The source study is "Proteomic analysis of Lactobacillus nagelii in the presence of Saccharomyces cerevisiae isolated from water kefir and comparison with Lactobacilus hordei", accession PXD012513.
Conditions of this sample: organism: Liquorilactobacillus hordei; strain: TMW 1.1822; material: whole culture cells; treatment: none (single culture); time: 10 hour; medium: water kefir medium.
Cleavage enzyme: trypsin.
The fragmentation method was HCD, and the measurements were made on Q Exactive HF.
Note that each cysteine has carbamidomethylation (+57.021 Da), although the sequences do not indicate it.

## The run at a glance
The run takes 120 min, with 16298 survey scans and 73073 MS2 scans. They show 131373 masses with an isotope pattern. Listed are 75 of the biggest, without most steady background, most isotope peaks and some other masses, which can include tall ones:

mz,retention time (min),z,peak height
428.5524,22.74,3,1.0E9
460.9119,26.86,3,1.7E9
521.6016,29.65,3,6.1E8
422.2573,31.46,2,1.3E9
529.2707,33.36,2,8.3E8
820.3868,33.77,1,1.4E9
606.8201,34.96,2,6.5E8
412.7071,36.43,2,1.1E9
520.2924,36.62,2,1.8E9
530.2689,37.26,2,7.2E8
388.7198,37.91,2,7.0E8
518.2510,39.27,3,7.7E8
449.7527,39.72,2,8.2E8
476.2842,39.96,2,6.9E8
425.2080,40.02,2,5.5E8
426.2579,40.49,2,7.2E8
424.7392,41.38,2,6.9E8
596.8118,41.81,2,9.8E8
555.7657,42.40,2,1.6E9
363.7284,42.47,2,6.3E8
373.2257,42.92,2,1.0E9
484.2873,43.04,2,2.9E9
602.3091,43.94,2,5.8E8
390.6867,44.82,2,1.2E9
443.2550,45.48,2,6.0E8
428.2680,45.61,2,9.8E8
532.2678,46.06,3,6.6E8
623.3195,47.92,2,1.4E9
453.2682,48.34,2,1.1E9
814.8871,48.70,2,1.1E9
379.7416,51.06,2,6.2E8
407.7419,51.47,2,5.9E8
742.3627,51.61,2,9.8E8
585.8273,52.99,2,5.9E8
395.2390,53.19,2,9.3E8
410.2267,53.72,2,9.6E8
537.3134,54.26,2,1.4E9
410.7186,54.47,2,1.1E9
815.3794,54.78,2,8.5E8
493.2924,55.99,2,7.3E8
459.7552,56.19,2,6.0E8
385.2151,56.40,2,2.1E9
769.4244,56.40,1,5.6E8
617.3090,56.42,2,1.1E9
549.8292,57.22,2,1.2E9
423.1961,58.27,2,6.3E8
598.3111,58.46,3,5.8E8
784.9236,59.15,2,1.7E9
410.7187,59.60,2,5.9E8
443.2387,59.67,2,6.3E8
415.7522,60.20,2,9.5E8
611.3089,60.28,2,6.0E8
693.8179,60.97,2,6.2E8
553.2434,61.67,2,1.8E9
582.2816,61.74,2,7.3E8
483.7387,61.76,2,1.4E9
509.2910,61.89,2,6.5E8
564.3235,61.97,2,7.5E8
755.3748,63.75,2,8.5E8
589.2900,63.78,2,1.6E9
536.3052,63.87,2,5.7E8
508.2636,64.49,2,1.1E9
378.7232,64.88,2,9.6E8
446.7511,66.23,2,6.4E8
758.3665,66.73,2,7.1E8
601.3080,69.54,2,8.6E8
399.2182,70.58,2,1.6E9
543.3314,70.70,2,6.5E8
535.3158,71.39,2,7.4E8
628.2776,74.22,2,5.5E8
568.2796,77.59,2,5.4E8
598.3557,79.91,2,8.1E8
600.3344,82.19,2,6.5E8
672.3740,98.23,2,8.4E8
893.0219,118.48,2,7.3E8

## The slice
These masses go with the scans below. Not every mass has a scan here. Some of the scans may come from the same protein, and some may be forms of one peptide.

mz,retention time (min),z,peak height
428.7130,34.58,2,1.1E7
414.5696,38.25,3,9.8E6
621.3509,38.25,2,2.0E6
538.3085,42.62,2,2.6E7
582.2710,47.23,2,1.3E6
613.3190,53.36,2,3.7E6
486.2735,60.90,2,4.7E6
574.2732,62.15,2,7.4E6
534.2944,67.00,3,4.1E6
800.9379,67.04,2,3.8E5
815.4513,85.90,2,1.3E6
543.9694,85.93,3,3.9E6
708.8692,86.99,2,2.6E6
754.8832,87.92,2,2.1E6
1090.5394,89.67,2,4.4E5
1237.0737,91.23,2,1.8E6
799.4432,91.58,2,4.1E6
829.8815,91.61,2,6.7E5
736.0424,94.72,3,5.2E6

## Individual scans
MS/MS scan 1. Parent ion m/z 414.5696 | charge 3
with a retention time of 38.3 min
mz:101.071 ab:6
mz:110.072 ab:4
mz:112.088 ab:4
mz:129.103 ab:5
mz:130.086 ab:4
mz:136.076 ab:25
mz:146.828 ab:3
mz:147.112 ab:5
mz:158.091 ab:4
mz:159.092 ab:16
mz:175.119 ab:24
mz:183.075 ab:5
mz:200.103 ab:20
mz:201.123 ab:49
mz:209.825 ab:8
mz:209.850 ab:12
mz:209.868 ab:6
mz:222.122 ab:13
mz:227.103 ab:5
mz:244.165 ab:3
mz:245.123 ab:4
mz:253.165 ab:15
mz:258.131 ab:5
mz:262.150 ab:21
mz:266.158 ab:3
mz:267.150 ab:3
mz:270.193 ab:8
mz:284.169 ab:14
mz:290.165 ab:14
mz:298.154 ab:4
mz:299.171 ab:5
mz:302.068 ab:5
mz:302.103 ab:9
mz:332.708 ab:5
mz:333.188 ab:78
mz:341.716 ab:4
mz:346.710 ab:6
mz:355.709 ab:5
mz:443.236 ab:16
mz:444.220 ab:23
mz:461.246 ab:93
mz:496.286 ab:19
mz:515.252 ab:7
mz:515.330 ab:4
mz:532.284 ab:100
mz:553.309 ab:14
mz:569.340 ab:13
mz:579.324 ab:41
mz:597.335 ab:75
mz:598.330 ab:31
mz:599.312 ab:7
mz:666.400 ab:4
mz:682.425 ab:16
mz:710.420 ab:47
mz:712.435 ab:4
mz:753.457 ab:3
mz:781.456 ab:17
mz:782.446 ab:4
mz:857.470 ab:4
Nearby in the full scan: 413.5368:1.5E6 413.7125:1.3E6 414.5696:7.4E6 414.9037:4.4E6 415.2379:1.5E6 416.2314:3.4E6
Top hit: IRPETLAQASR (near certain)
From: tRNA uridine 5-carboxymethylaminomethyl modification enzyme MnmG (mnmG, A0A3Q8CXQ8, Liquorilactobacillus hordei)
Matched peaks: {"y1+": 175.119, "y2+": 262.150, "y3+": 333.188, "y4+": 461.246, "y5+": 532.284, "b2+": 270.193, "b4+": 496.286, "b5+": 597.335, "b5++": 299.171, "b6+": 710.420, "b6++": 355.709, "b7+": 781.456, "y1-NH3+": 158.091, "y2-NH3+": 245.123, "y4-H2O+": 443.236, "y4-NH3+": 444.220, "y4-H2O++": 222.122, "y5-NH3+": 515.252, "y5-NH3++": 258.131, "b2-NH3+": 253.165, "b5-H2O+": 579.324, "b5-H2O++": 290.165, "b6-H2O++": 346.710, "a5+": 569.340, "a6+": 682.425, "a7+": 753.457, "int(AQ)": 200.103, "int(PE)": 227.103, "imm(Q)": 101.071, "imm(R-NH3)": 112.088}

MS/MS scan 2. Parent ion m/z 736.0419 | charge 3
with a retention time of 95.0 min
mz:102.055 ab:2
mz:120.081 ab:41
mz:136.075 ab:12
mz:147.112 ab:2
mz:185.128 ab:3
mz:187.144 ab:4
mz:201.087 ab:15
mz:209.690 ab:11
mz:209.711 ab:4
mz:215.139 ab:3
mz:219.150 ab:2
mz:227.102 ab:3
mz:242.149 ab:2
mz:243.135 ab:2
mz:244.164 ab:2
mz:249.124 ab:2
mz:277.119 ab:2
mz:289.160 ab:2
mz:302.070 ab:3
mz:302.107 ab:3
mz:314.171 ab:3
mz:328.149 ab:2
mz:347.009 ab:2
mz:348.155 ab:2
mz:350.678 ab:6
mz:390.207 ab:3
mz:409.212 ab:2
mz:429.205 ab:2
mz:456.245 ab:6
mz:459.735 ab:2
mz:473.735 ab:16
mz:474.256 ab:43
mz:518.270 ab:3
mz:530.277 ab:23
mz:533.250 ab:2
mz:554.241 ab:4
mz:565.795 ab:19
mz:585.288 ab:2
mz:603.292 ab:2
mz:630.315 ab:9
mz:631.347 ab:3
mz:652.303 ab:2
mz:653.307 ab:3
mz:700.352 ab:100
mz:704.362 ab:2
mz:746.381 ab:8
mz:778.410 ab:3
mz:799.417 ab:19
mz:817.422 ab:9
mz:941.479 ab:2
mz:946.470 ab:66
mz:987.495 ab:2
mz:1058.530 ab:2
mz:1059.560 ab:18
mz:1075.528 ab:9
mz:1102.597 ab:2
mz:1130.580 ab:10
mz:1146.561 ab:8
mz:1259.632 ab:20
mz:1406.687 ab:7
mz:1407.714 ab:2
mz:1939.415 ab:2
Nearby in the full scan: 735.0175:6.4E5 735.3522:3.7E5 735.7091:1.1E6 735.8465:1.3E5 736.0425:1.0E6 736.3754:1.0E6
Top hit: RPEVTYAELAEFVPEPTEK as its M+1 isotope (near certain)
From: tRNA uridine 5-carboxymethylaminomethyl modification enzyme MnmG (mnmG, A0A3Q8CXQ8, Liquorilactobacillus hordei)
Matched peaks: {"y1+": 147.112, "y4+": 474.256, "y5+": 603.292, "y6+": 700.352, "y6++": 350.678, "y7+": 799.417, "y9+": 1075.528, "y10+": 1146.561, "b6+": 746.381, "b7+": 817.422, "b7++": 409.212, "b8+": 946.470, "b8++": 473.735, "b9++": 530.277, "b10+": 1130.580, "b10++": 565.795, "b11+": 1259.632, "b11++": 630.315, "b12+": 1406.687, "y4-H2O+": 456.245, "y5-H2O+": 585.288, "int(LA)": 185.128, "int(AE)": 201.087, "int(EL-CO)": 215.139, "int(PE)": 227.102, "int(EL)": 243.135, "int(EF-CO)": 249.124, "int(EF)": 277.119, "int(AEL)": 314.171, "int(EPT)": 328.149, "int(AEF)": 348.155, "int(PEPTE)": 554.241, "imm(E)": 102.055, "imm(F)": 120.081, "imm(Y)": 136.075}

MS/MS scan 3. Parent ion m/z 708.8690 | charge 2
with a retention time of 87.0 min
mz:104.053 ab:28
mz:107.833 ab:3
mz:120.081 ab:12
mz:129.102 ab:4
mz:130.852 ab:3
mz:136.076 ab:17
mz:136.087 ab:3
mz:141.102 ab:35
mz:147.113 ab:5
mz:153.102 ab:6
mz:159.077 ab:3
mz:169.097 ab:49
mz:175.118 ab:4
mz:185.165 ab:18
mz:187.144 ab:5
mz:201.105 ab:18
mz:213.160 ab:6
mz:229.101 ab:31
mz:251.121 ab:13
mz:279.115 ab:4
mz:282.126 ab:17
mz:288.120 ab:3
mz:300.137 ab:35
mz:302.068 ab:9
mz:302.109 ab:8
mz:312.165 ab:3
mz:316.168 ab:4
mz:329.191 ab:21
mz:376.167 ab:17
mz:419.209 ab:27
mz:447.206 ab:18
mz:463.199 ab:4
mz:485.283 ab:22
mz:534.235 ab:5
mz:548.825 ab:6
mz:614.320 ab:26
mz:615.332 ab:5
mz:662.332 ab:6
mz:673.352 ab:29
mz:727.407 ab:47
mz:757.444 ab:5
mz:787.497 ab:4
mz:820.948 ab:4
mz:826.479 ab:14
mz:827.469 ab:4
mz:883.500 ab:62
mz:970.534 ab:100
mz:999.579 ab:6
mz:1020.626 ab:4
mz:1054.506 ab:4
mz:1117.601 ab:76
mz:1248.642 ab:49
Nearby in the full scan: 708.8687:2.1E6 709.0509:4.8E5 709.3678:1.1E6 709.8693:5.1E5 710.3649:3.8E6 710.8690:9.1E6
Top hit: APMFSGVIEGVGPR (near certain)
From: tRNA uridine 5-carboxymethylaminomethyl modification enzyme MnmG (mnmG, A0A3Q8CXQ8, Liquorilactobacillus hordei)
Matched peaks: {"y1+": 175.118, "y3+": 329.191, "y5+": 485.283, "y6+": 614.320, "y7+": 727.407, "y8+": 826.479, "y9+": 883.500, "y10+": 970.534, "y11+": 1117.601, "y12+": 1248.642, "y13++": 673.352, "b2+": 169.097, "b3+": 300.137, "b4+": 447.206, "b5+": 534.235, "y3-NH3+": 312.165, "b3-H2O+": 282.126, "a2+": 141.102, "a4+": 419.209, "int(VI-CO)": 185.165, "int(PM-CO)": 201.105, "int(VI)": 213.160, "int(PM)": 229.101, "int(MF-CO)": 251.121, "int(MF)": 279.115, "int(PMF)": 376.167, "int(PMFS)": 463.199, "imm(M)": 104.053, "imm(F)": 120.081}

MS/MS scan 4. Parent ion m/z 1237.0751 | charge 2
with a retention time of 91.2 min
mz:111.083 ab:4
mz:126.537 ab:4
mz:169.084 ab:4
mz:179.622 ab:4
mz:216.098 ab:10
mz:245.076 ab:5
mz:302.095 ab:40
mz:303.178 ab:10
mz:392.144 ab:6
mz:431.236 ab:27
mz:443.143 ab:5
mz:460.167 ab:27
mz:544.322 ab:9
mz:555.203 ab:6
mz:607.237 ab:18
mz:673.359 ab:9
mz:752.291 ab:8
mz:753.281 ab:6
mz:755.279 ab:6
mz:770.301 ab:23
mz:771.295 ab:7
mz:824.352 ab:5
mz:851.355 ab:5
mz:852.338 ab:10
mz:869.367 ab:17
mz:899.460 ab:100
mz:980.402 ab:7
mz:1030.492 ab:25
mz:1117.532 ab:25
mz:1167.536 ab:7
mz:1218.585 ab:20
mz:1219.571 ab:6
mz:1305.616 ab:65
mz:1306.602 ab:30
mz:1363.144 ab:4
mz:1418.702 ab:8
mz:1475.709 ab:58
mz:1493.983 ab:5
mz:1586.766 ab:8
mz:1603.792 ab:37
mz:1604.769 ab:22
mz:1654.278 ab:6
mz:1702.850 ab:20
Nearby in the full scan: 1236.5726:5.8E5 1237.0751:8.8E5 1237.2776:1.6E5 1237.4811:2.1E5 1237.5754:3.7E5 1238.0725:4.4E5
Top hit: NTDEFYVQGLSTSMPEEIQQR as its M+1 isotope (near certain)
From: tRNA uridine 5-carboxymethylaminomethyl modification enzyme MnmG (mnmG, A0A3Q8CXQ8, Liquorilactobacillus hordei)
Matched peaks: {"y2+": 303.178, "y3+": 431.236, "y4+": 544.322, "y5+": 673.359, "y7+": 899.460, "y8+": 1030.492, "y9+": 1117.532, "y10+": 1218.585, "y11+": 1305.616, "y12+": 1418.702, "y13+": 1475.709, "y14+": 1603.792, "y15+": 1702.850, "b2+": 216.098, "b4+": 460.167, "b5+": 607.237, "b6+": 770.301, "b7+": 869.367, "b10+": 1167.536, "y14-NH3+": 1586.766, "b4-NH3+": 443.143, "b6-H2O+": 752.291, "b6-NH3+": 753.281, "b7-H2O+": 851.355, "b7-NH3+": 852.338, "b8-NH3+": 980.402, "int(DE)": 245.076, "int(DEF)": 392.144}

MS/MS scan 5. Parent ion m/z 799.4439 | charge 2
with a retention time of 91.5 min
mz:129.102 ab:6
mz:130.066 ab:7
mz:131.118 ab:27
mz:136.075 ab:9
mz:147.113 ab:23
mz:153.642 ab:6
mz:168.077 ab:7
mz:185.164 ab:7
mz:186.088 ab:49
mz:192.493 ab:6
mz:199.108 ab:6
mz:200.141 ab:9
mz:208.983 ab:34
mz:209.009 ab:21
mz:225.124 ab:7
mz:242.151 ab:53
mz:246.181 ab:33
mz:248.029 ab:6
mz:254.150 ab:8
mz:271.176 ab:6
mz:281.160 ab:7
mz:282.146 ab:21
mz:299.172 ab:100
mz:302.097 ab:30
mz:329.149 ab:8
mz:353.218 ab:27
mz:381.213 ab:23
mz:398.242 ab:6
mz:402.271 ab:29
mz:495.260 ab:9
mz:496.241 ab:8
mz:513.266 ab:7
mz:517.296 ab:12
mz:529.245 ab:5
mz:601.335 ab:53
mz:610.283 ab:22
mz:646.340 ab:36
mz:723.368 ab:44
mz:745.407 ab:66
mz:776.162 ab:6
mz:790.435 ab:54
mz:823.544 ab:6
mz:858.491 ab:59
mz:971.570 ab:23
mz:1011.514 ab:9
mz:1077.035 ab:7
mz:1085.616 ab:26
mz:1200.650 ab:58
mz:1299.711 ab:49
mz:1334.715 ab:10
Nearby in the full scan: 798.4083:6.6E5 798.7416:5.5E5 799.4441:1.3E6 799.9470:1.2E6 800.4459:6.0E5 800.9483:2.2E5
Top hit: QGIVDNLIVEDGVVK (near certain)
From: tRNA uridine 5-carboxymethylaminomethyl modification enzyme MnmG (mnmG, A0A3Q8CXQ8, Liquorilactobacillus hordei)
Matched peaks: {"y1+": 147.113, "y2+": 246.181, "y4+": 402.271, "y5+": 517.296, "y6+": 646.340, "y7+": 745.407, "y8+": 858.491, "y9+": 971.570, "y10+": 1085.616, "y11+": 1200.650, "y12+": 1299.711, "b2+": 186.088, "b3+": 299.172, "b4+": 398.242, "b5+": 513.266, "y1-H2O+": 129.102, "b2-H2O+": 168.077, "b3-H2O+": 281.160, "b3-NH3+": 282.146, "b4-NH3+": 381.213, "b5-H2O+": 495.260, "b5-NH3+": 496.241, "b6-NH3+": 610.283, "b7-NH3+": 723.368, "a3+": 271.176, "p-H2O++": 790.435, "int(EDG)": 302.097}

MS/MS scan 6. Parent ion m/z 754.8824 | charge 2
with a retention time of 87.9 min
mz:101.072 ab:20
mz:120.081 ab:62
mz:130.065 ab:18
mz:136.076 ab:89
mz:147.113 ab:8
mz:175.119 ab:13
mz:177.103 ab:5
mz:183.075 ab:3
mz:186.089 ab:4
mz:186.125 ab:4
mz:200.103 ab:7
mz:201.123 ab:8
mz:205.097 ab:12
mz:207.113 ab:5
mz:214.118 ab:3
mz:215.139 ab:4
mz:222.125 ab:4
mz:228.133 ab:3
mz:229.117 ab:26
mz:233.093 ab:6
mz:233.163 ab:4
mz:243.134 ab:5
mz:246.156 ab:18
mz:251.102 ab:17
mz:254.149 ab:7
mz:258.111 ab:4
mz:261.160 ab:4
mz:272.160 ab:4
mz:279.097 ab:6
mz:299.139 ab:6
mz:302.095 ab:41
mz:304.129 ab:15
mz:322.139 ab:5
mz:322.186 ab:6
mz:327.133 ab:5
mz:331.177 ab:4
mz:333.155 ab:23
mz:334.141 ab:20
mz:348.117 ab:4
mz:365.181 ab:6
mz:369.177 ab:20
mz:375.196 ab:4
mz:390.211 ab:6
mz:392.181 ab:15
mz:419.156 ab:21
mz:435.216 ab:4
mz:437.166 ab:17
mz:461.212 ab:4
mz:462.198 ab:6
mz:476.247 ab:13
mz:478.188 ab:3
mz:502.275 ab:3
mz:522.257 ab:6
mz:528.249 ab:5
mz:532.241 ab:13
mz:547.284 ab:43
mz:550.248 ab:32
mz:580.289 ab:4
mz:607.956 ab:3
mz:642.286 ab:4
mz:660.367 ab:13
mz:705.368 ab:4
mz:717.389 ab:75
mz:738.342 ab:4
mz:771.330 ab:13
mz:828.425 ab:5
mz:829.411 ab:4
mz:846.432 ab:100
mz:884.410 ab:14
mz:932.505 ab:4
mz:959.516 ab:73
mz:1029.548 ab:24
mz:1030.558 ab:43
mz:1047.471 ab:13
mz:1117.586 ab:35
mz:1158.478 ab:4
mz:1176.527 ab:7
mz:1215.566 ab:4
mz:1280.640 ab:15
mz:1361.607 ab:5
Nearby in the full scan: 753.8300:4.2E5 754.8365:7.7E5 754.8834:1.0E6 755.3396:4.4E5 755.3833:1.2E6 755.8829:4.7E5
Top hit: IDYSAIEGIATEAR (near certain)
From: tRNA uridine 5-carboxymethylaminomethyl modification enzyme MnmG (mnmG, A0A3Q8CXQ8, Liquorilactobacillus hordei)
Matched peaks: {"y1+": 175.119, "y2+": 246.156, "y3+": 375.196, "y4+": 476.247, "y5+": 547.284, "y6+": 660.367, "y7+": 717.389, "y8+": 846.432, "y9+": 959.516, "y10+": 1030.558, "y11+": 1117.586, "y12+": 1280.640, "b2+": 229.117, "b3+": 392.181, "b5+": 550.248, "y8-H2O+": 828.425, "y8-NH3+": 829.411, "b5-H2O+": 532.241, "a2+": 201.123, "a5+": 522.257, "int(IE-CO)": 215.139, "int(YS-H2O)": 233.093, "int(IE)": 243.134, "int(YS)": 251.102, "int(SAI-H2O)": 254.149, "int(SAI)": 272.160, "int(DY)": 279.097, "int(YSA-H2O)": 304.129, "int(YSA)": 322.139, "int(DYSA)": 437.166, "imm(Y)": 136.076}

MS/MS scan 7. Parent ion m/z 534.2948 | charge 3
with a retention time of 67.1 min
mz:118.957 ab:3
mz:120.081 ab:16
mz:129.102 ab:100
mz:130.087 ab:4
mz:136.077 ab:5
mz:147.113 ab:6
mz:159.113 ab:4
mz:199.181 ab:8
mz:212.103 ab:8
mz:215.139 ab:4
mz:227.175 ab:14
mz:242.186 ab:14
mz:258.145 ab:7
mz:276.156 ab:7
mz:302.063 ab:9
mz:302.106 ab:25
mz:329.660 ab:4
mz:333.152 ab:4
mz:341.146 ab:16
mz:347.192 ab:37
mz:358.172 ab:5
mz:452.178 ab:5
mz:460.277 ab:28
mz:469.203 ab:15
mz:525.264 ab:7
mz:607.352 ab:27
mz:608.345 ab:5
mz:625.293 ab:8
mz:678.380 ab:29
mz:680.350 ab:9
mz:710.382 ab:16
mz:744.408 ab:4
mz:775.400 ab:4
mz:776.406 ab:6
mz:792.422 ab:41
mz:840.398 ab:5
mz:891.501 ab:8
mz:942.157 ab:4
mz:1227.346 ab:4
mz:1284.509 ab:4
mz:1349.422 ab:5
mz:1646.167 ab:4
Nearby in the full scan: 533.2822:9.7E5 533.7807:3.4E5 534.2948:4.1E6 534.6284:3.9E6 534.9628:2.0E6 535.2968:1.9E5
Top hit: IKPNEQVNAFLAEK (near certain)
From: tRNA uridine 5-carboxymethylaminomethyl modification enzyme MnmG (mnmG, A0A3Q8CXQ8, Liquorilactobacillus hordei)
Matched peaks: {"y1+": 147.113, "y2+": 276.156, "y3+": 347.192, "y4+": 460.277, "y5+": 607.352, "y6+": 678.380, "y7+": 792.422, "y8+": 891.501, "y12++": 680.350, "y13++": 744.408, "b2+": 242.186, "b6+": 710.382, "y1-H2O+": 129.102, "y1-NH3+": 130.087, "y2-H2O+": 258.145, "y7-NH3+": 775.400, "int(PN)": 212.103, "int(PNE)": 341.146, "int(PNEQ)": 469.203, "imm(F)": 120.081}

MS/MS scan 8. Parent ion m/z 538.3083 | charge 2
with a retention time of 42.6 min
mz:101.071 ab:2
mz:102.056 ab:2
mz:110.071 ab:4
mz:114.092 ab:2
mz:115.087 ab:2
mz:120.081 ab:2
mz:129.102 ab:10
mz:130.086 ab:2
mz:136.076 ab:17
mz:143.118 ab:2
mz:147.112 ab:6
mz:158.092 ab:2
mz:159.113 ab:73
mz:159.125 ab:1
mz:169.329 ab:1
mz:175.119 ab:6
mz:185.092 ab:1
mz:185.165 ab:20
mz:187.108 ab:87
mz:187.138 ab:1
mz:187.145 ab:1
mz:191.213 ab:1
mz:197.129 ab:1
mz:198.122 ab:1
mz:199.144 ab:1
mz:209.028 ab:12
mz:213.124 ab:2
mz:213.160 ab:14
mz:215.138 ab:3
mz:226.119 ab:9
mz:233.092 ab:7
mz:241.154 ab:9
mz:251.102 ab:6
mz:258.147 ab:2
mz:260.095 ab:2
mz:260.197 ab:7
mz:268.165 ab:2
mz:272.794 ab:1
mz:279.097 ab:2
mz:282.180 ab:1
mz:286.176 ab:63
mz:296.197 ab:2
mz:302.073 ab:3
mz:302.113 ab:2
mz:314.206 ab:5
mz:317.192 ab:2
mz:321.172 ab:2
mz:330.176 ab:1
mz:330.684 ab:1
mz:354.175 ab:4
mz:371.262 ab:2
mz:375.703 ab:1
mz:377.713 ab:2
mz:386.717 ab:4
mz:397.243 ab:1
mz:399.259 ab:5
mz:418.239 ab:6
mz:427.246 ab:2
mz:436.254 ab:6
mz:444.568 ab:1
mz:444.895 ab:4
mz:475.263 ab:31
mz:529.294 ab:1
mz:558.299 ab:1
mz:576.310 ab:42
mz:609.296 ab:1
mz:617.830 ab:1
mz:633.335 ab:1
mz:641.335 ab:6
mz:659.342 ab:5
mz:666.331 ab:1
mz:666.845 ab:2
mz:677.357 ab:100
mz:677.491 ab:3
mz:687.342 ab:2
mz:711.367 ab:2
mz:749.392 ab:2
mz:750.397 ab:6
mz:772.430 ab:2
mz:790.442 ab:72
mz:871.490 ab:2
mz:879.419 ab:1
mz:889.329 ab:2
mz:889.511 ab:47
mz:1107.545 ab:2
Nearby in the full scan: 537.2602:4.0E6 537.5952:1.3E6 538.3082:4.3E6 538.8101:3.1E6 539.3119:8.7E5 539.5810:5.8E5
Top hit: SVVLTTGTAAR (near certain)
From: tRNA uridine 5-carboxymethylaminomethyl modification enzyme MnmG (mnmG, A0A3Q8CXQ8, Liquorilactobacillus hordei)
Matched peaks: {"y1+": 175.119, "y3+": 317.192, "y4+": 418.239, "y5+": 475.263, "y6+": 576.310, "y7+": 677.357, "y8+": 790.442, "y9+": 889.511, "b2+": 187.108, "b3+": 286.176, "b4+": 399.259, "y1-NH3+": 158.092, "y6-H2O+": 558.299, "y7-H2O+": 659.342, "y7-H2O++": 330.176, "y8-H2O+": 772.430, "y8-H2O++": 386.717, "y9-H2O++": 436.254, "b3-H2O+": 268.165, "a2+": 159.113, "int(VL-CO)": 185.165, "int(LT-CO)": 187.145, "int(LT-H2O)": 197.129, "int(VV)": 199.144, "int(VL)": 213.160, "int(LT)": 215.138, "int(VLT-H2O)": 296.197, "int(VLT)": 314.206}

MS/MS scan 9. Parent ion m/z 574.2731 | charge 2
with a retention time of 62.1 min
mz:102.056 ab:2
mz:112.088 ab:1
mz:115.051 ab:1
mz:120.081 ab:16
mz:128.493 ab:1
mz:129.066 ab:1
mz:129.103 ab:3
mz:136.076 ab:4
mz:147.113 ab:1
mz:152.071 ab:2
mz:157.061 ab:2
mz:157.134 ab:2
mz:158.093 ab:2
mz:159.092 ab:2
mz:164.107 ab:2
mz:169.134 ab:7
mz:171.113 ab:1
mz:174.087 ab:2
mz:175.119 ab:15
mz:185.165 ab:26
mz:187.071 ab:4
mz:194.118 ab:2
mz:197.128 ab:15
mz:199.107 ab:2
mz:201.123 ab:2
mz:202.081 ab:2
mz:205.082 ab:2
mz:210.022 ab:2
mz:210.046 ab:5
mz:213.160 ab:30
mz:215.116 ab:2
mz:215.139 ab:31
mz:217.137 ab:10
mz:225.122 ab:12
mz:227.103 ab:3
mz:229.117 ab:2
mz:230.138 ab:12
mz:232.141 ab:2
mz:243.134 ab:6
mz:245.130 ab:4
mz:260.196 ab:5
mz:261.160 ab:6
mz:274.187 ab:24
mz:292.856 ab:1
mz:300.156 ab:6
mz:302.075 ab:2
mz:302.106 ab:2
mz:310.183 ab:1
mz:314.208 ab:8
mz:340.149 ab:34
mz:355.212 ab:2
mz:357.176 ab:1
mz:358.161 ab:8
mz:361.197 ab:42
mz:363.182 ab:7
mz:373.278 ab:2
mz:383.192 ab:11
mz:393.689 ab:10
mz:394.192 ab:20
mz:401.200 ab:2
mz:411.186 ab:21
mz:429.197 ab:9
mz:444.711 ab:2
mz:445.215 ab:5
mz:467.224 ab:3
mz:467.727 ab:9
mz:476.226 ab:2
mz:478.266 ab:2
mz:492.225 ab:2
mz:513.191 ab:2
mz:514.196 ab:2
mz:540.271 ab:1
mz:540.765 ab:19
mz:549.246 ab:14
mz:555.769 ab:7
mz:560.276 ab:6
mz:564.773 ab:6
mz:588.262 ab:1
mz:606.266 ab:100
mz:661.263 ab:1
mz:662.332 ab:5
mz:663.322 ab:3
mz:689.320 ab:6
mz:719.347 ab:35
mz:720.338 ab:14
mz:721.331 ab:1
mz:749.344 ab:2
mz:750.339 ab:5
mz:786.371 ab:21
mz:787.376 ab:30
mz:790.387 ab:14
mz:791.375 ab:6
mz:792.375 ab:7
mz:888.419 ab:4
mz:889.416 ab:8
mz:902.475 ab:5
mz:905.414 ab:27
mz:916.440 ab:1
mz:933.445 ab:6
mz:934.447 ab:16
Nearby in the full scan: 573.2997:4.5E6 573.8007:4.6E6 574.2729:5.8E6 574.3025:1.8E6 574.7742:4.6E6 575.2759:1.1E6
Top hit: ELDALGGEMGR (near certain)
From: tRNA uridine 5-carboxymethylaminomethyl modification enzyme MnmG (mnmG, A0A3Q8CXQ8, Liquorilactobacillus hordei)
Matched peaks: {"y1+": 175.119, "y2+": 232.141, "y3+": 363.182, "y4+": 492.225, "y5+": 549.246, "y6+": 606.266, "y7+": 719.347, "y8+": 790.387, "y9+": 905.414, "b2+": 243.134, "b3+": 358.161, "b4+": 429.197, "y1-NH3+": 158.093, "y2-NH3+": 215.116, "y6-H2O+": 588.262, "b2-H2O+": 225.122, "b3-H2O+": 340.149, "b4-H2O+": 411.186, "a1+": 102.056, "a2+": 215.139, "int(LDA)": 300.156, "int(DALG)": 357.176, "imm(R-NH3)": 112.088}
Apparently also in the isolation window: IVFPEGNDVR/2 at m/z 573.30, with b2+ 213.160, y2+ 274.187, y5+ 560.276, y6+ 689.320, y7+ 786.371, y8+ 933.445

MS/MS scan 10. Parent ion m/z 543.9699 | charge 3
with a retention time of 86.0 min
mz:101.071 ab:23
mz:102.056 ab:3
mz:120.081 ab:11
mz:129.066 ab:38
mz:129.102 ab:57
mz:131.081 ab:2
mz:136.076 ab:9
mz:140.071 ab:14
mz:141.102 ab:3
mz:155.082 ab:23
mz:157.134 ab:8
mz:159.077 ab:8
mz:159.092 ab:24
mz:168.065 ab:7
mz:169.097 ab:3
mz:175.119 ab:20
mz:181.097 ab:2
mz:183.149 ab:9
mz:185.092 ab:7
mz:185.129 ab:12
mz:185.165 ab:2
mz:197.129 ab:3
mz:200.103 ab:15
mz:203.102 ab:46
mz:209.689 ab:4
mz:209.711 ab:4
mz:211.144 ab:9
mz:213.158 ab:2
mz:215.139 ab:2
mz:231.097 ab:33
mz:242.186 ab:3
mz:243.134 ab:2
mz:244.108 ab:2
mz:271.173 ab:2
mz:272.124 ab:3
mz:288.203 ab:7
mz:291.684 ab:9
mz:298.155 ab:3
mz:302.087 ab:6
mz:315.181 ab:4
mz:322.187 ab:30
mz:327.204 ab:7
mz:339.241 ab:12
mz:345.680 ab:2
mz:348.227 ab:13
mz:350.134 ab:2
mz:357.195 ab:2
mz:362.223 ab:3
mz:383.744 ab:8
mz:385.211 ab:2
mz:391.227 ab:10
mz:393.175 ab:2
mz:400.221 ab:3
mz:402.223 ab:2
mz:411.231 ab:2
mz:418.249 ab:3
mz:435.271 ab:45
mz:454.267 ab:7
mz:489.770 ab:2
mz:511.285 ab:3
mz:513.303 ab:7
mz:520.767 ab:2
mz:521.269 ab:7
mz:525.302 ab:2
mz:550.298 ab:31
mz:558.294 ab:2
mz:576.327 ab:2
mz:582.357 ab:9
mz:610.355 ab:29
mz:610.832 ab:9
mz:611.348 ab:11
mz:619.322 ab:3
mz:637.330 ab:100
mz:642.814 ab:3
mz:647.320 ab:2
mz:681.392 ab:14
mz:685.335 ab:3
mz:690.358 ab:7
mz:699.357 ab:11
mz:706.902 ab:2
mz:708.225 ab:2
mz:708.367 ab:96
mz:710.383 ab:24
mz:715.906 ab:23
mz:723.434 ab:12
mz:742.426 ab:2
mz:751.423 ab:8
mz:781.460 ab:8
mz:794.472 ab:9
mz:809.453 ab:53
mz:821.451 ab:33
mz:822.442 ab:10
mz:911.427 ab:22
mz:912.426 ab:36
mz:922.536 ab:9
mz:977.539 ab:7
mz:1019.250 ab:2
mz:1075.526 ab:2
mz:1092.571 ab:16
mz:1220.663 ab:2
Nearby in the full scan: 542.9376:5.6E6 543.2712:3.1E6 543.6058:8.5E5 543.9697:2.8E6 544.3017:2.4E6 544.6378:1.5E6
Top hit: GAAPLKDGVLASDFLR (near certain)
From: tRNA uridine 5-carboxymethylaminomethyl modification enzyme MnmG (mnmG, A0A3Q8CXQ8, Liquorilactobacillus hordei)
Matched peaks: {"y1+": 175.119, "y2+": 288.203, "y3+": 435.271, "y4+": 550.298, "y5+": 637.330, "y6+": 708.367, "y7+": 821.451, "y7++": 411.231, "y9+": 977.539, "y10+": 1092.571, "y11+": 1220.663, "y11++": 610.832, "y13++": 715.906, "y14++": 751.423, "b2+": 129.066, "b3+": 200.103, "b8+": 710.383, "b9+": 809.453, "b10+": 922.536, "y2-NH3+": 271.173, "y3-NH3+": 418.249, "y5-H2O+": 619.322, "y6-H2O+": 690.358, "y6-H2O++": 345.680, "y7-H2O++": 402.223, "y13-H2O++": 706.902, "a2+": 101.071, "a9+": 781.460, "int(AS-CO)": 131.081, "int(AP-CO)": 141.102, "int(LA-CO)": 157.134, "int(AS)": 159.077, "int(AP)": 169.097, "int(PL-CO)": 183.149, "int(LA)": 185.129, "int(VL-CO)": 185.165, "int(PL)": 211.144, "int(VL)": 213.158, "int(LK)": 242.186, "int(DGV)": 272.124, "int(PLK)": 339.241, "int(SDF)": 350.134, "int(KDGV)": 400.221, "int(PLKD)": 454.267, "int(PLKDG)": 511.285, "int(PLKDGV)": 610.355, "imm(F)": 120.081}

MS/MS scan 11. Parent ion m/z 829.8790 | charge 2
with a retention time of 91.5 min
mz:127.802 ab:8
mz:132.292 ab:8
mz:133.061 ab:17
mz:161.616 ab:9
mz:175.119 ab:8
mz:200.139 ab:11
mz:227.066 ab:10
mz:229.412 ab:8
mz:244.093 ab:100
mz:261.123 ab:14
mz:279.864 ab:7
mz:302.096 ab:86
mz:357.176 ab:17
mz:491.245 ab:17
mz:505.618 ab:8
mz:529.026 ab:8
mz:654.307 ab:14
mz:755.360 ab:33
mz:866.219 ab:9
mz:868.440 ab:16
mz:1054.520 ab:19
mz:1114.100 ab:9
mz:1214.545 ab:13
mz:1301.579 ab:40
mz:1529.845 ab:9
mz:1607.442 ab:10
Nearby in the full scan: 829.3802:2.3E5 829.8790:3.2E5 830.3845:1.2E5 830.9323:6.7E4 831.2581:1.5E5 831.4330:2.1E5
Top hit: DQLSCWLTYTNEK as its M+1 isotope (near certain)
From: tRNA uridine 5-carboxymethylaminomethyl modification enzyme MnmG (mnmG, A0A3Q8CXQ8, Liquorilactobacillus hordei)
Matched peaks: {"y4+": 491.245, "y5+": 654.307, "y6+": 755.360, "y7+": 868.440, "y8+": 1054.520, "y9+": 1214.545, "y10+": 1301.579, "b2+": 244.093, "b3+": 357.176, "b2-NH3+": 227.066}

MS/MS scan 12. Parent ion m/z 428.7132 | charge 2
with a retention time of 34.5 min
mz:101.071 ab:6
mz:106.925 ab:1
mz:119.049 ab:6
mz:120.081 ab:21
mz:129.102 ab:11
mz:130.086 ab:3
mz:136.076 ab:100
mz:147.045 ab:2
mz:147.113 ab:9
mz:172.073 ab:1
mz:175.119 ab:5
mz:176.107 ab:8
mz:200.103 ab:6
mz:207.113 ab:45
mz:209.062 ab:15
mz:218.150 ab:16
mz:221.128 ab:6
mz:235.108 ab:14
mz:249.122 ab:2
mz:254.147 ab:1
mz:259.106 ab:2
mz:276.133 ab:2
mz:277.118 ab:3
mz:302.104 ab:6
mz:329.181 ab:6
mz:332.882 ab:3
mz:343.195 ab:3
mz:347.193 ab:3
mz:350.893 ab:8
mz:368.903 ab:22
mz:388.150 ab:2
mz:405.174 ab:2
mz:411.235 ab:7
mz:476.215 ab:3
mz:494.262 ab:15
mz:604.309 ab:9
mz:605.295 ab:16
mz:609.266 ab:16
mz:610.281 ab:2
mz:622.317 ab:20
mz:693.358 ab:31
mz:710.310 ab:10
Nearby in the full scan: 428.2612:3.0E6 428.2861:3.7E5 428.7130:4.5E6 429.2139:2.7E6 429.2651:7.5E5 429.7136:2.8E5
Top hit: YAQFEAK (near certain)
From: tRNA uridine 5-carboxymethylaminomethyl modification enzyme MnmG (mnmG, A0A3Q8CXQ8, Liquorilactobacillus hordei)
Matched peaks: {"y1+": 147.113, "y2+": 218.150, "y3+": 347.193, "y4+": 494.262, "y5+": 622.317, "y6+": 693.358, "b2+": 235.108, "b6+": 710.310, "y1-H2O+": 129.102, "y1-NH3+": 130.086, "y3-H2O+": 329.181, "y5-H2O+": 604.309, "y5-NH3+": 605.295, "a2+": 207.113, "int(AQ)": 200.103, "int(FE-CO)": 249.122, "int(FE-H2O)": 259.106, "int(QF)": 276.133, "int(FE)": 277.118, "int(QFE)": 405.174, "int(AQFE)": 476.215, "imm(Q)": 101.071, "imm(F)": 120.081, "imm(Y)": 136.076}

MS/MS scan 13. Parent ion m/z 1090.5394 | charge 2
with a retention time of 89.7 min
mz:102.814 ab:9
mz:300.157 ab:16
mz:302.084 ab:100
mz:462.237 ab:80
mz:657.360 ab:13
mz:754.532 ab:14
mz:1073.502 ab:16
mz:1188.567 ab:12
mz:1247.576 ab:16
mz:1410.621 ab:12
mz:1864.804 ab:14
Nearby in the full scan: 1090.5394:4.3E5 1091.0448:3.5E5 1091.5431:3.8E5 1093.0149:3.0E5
Top hit: IIIGELMYSSGPNNTQPSMK (toss-up)
From: tRNA uridine 5-carboxymethylaminomethyl modification enzyme MnmG (mnmG, A0A3Q8CXQ8, Liquorilactobacillus hordei), if the peptide is right
Matched peaks: {"y4+": 462.237, "y10+": 1073.502, "y12+": 1247.576, "y13+": 1410.621, "int(IGE)": 300.157}

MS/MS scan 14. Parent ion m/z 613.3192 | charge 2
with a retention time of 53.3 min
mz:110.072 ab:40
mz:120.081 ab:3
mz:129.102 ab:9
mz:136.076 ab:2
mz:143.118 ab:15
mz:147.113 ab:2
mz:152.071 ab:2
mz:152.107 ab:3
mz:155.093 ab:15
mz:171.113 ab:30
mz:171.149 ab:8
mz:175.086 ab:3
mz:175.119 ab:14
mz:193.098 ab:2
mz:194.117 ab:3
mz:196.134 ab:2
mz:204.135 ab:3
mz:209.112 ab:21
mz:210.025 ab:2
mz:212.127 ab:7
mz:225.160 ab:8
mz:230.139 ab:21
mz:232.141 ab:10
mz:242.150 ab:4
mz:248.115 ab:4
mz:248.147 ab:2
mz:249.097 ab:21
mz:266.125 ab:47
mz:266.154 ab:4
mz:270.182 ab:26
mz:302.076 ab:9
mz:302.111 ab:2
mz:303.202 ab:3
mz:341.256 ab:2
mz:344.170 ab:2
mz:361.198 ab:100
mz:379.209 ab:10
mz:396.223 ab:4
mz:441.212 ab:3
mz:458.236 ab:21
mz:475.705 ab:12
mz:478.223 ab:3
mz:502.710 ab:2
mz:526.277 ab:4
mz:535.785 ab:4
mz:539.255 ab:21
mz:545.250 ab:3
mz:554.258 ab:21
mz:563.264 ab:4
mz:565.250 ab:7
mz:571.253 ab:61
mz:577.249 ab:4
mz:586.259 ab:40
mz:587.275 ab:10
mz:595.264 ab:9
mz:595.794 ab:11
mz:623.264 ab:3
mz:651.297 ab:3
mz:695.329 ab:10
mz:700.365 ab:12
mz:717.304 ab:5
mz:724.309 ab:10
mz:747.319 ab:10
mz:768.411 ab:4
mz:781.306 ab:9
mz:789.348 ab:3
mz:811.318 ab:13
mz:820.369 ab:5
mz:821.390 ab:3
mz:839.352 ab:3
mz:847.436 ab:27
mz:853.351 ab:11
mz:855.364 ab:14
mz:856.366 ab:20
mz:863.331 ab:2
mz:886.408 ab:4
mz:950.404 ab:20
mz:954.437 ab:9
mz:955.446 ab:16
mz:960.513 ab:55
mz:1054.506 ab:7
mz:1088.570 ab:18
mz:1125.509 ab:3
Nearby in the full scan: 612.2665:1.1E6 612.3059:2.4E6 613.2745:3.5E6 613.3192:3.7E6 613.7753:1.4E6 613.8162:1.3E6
Top hit: HQLFIEPEGR (likely); HQIFIEPEGR (long shot)
From: tRNA uridine 5-carboxymethylaminomethyl modification enzyme MnmG (mnmG, A0A3Q8CXQ8, Liquorilactobacillus hordei)
Matched peaks, taking the likeliest candidate: {"y1+": 175.119, "y2+": 232.141, "y4+": 458.236, "y5+": 587.275, "y6+": 700.365, "y7+": 847.436, "y8+": 960.513, "y9+": 1088.570, "b2+": 266.125, "b3+": 379.209, "b4+": 526.277, "b6+": 768.411, "y4-NH3+": 441.212, "y9-H2O++": 535.785, "b2-H2O+": 248.115, "b2-NH3+": 249.097, "b3-H2O+": 361.198, "int(QL)": 242.150, "imm(H)": 110.072, "imm(F)": 120.081}

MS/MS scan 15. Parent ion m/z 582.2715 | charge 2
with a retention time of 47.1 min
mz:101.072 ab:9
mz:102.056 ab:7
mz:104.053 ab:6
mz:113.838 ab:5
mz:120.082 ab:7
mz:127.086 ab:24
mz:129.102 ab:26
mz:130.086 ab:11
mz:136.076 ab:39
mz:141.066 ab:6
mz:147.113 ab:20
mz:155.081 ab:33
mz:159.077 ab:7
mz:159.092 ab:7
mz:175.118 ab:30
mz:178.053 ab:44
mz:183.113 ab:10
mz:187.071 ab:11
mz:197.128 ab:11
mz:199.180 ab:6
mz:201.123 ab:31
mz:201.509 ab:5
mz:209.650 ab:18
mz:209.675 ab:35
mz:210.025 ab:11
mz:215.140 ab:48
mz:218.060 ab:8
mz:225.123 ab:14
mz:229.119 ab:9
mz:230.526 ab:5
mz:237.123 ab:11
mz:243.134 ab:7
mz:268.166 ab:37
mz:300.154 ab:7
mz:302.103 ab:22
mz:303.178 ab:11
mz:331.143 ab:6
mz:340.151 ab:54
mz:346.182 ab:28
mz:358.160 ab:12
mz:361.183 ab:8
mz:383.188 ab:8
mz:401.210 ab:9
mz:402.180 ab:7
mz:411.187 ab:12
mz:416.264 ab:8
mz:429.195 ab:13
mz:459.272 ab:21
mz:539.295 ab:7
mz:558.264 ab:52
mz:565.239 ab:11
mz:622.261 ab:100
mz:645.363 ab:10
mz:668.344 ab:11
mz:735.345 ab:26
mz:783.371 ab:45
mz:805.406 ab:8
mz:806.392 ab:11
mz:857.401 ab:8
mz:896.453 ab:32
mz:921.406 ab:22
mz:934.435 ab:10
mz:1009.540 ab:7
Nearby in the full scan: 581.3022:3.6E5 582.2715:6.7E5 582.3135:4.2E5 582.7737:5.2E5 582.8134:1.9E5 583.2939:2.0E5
Relative to scan 9, this peptide measures about 16.00 Da heavier. Shared peaks include scan 9's b2+, b3+, b4+ and y1+. Shifted by that mass: that scan's y5+ to 565.239, y6+ to 622.261, y7+ to 735.345, y9+ to 921.406.
Top hit: ELDALGGEM(ox)GR (near certain)
From: tRNA uridine 5-carboxymethylaminomethyl modification enzyme MnmG (mnmG, A0A3Q8CXQ8, Liquorilactobacillus hordei)
Matched peaks: {"y1+": 175.118, "y5+": 565.239, "y6+": 622.261, "y7+": 735.345, "y9+": 921.406, "b2+": 243.134, "b3+": 358.160, "b4+": 429.195, "y6-CH4SO+": 558.264, "b2-H2O+": 225.123, "b3-H2O+": 340.151, "b4-H2O+": 411.187, "a1+": 102.056, "a2+": 215.140, "int(LDA)": 300.154, "imm(M)": 104.053}

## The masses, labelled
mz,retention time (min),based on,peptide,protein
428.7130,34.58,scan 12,YAQFEAK,mnmG
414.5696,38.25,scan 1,IRPETLAQASR,mnmG
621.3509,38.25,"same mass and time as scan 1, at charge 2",IRPETLAQASR,mnmG
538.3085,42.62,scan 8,SVVLTTGTAAR,mnmG
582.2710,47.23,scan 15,ELDALGGEM(ox)GR,mnmG
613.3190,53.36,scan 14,HQLFIEPEGR (I or L uncertain),mnmG
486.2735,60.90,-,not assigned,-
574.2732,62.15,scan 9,ELDALGGEMGR,mnmG
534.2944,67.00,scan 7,IKPNEQVNAFLAEK,mnmG
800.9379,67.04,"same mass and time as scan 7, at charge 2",IKPNEQVNAFLAEK,mnmG
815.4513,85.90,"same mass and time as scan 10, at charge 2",GAAPLKDGVLASDFLR,mnmG
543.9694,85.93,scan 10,GAAPLKDGVLASDFLR,mnmG
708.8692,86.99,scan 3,APMFSGVIEGVGPR,mnmG
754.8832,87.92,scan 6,IDYSAIEGIATEAR,mnmG
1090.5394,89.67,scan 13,IIIGELMYSSGPNNTQPSMK (uncertain),"mnmG, if the peptide is right"
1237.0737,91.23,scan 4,NTDEFYVQGLSTSMPEEIQQR as its M+1 isotope,mnmG
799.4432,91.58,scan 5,QGIVDNLIVEDGVVK,mnmG
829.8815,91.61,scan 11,DQLSCWLTYTNEK as its M+1 isotope,mnmG
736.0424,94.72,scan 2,RPEVTYAELAEFVPEPTEK as its M+1 isotope,mnmG

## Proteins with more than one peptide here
- Scans 1, 2, 3, 4, 5, 6, 7, 8, 9, 10, 11, 12, 14 and 15: 13 peptides of tRNA uridine 5-carboxymethylaminomethyl modification enzyme MnmG (mnmG, A0A3Q8CXQ8, Liquorilactobacillus hordei). These scans cover residues 66-76, 126-140, 154-164, 245-257, 269-282, 300-330, 470-476, 492-540, 581-594 and 600-610 of its 634 residues. Scan 13 may belong here too.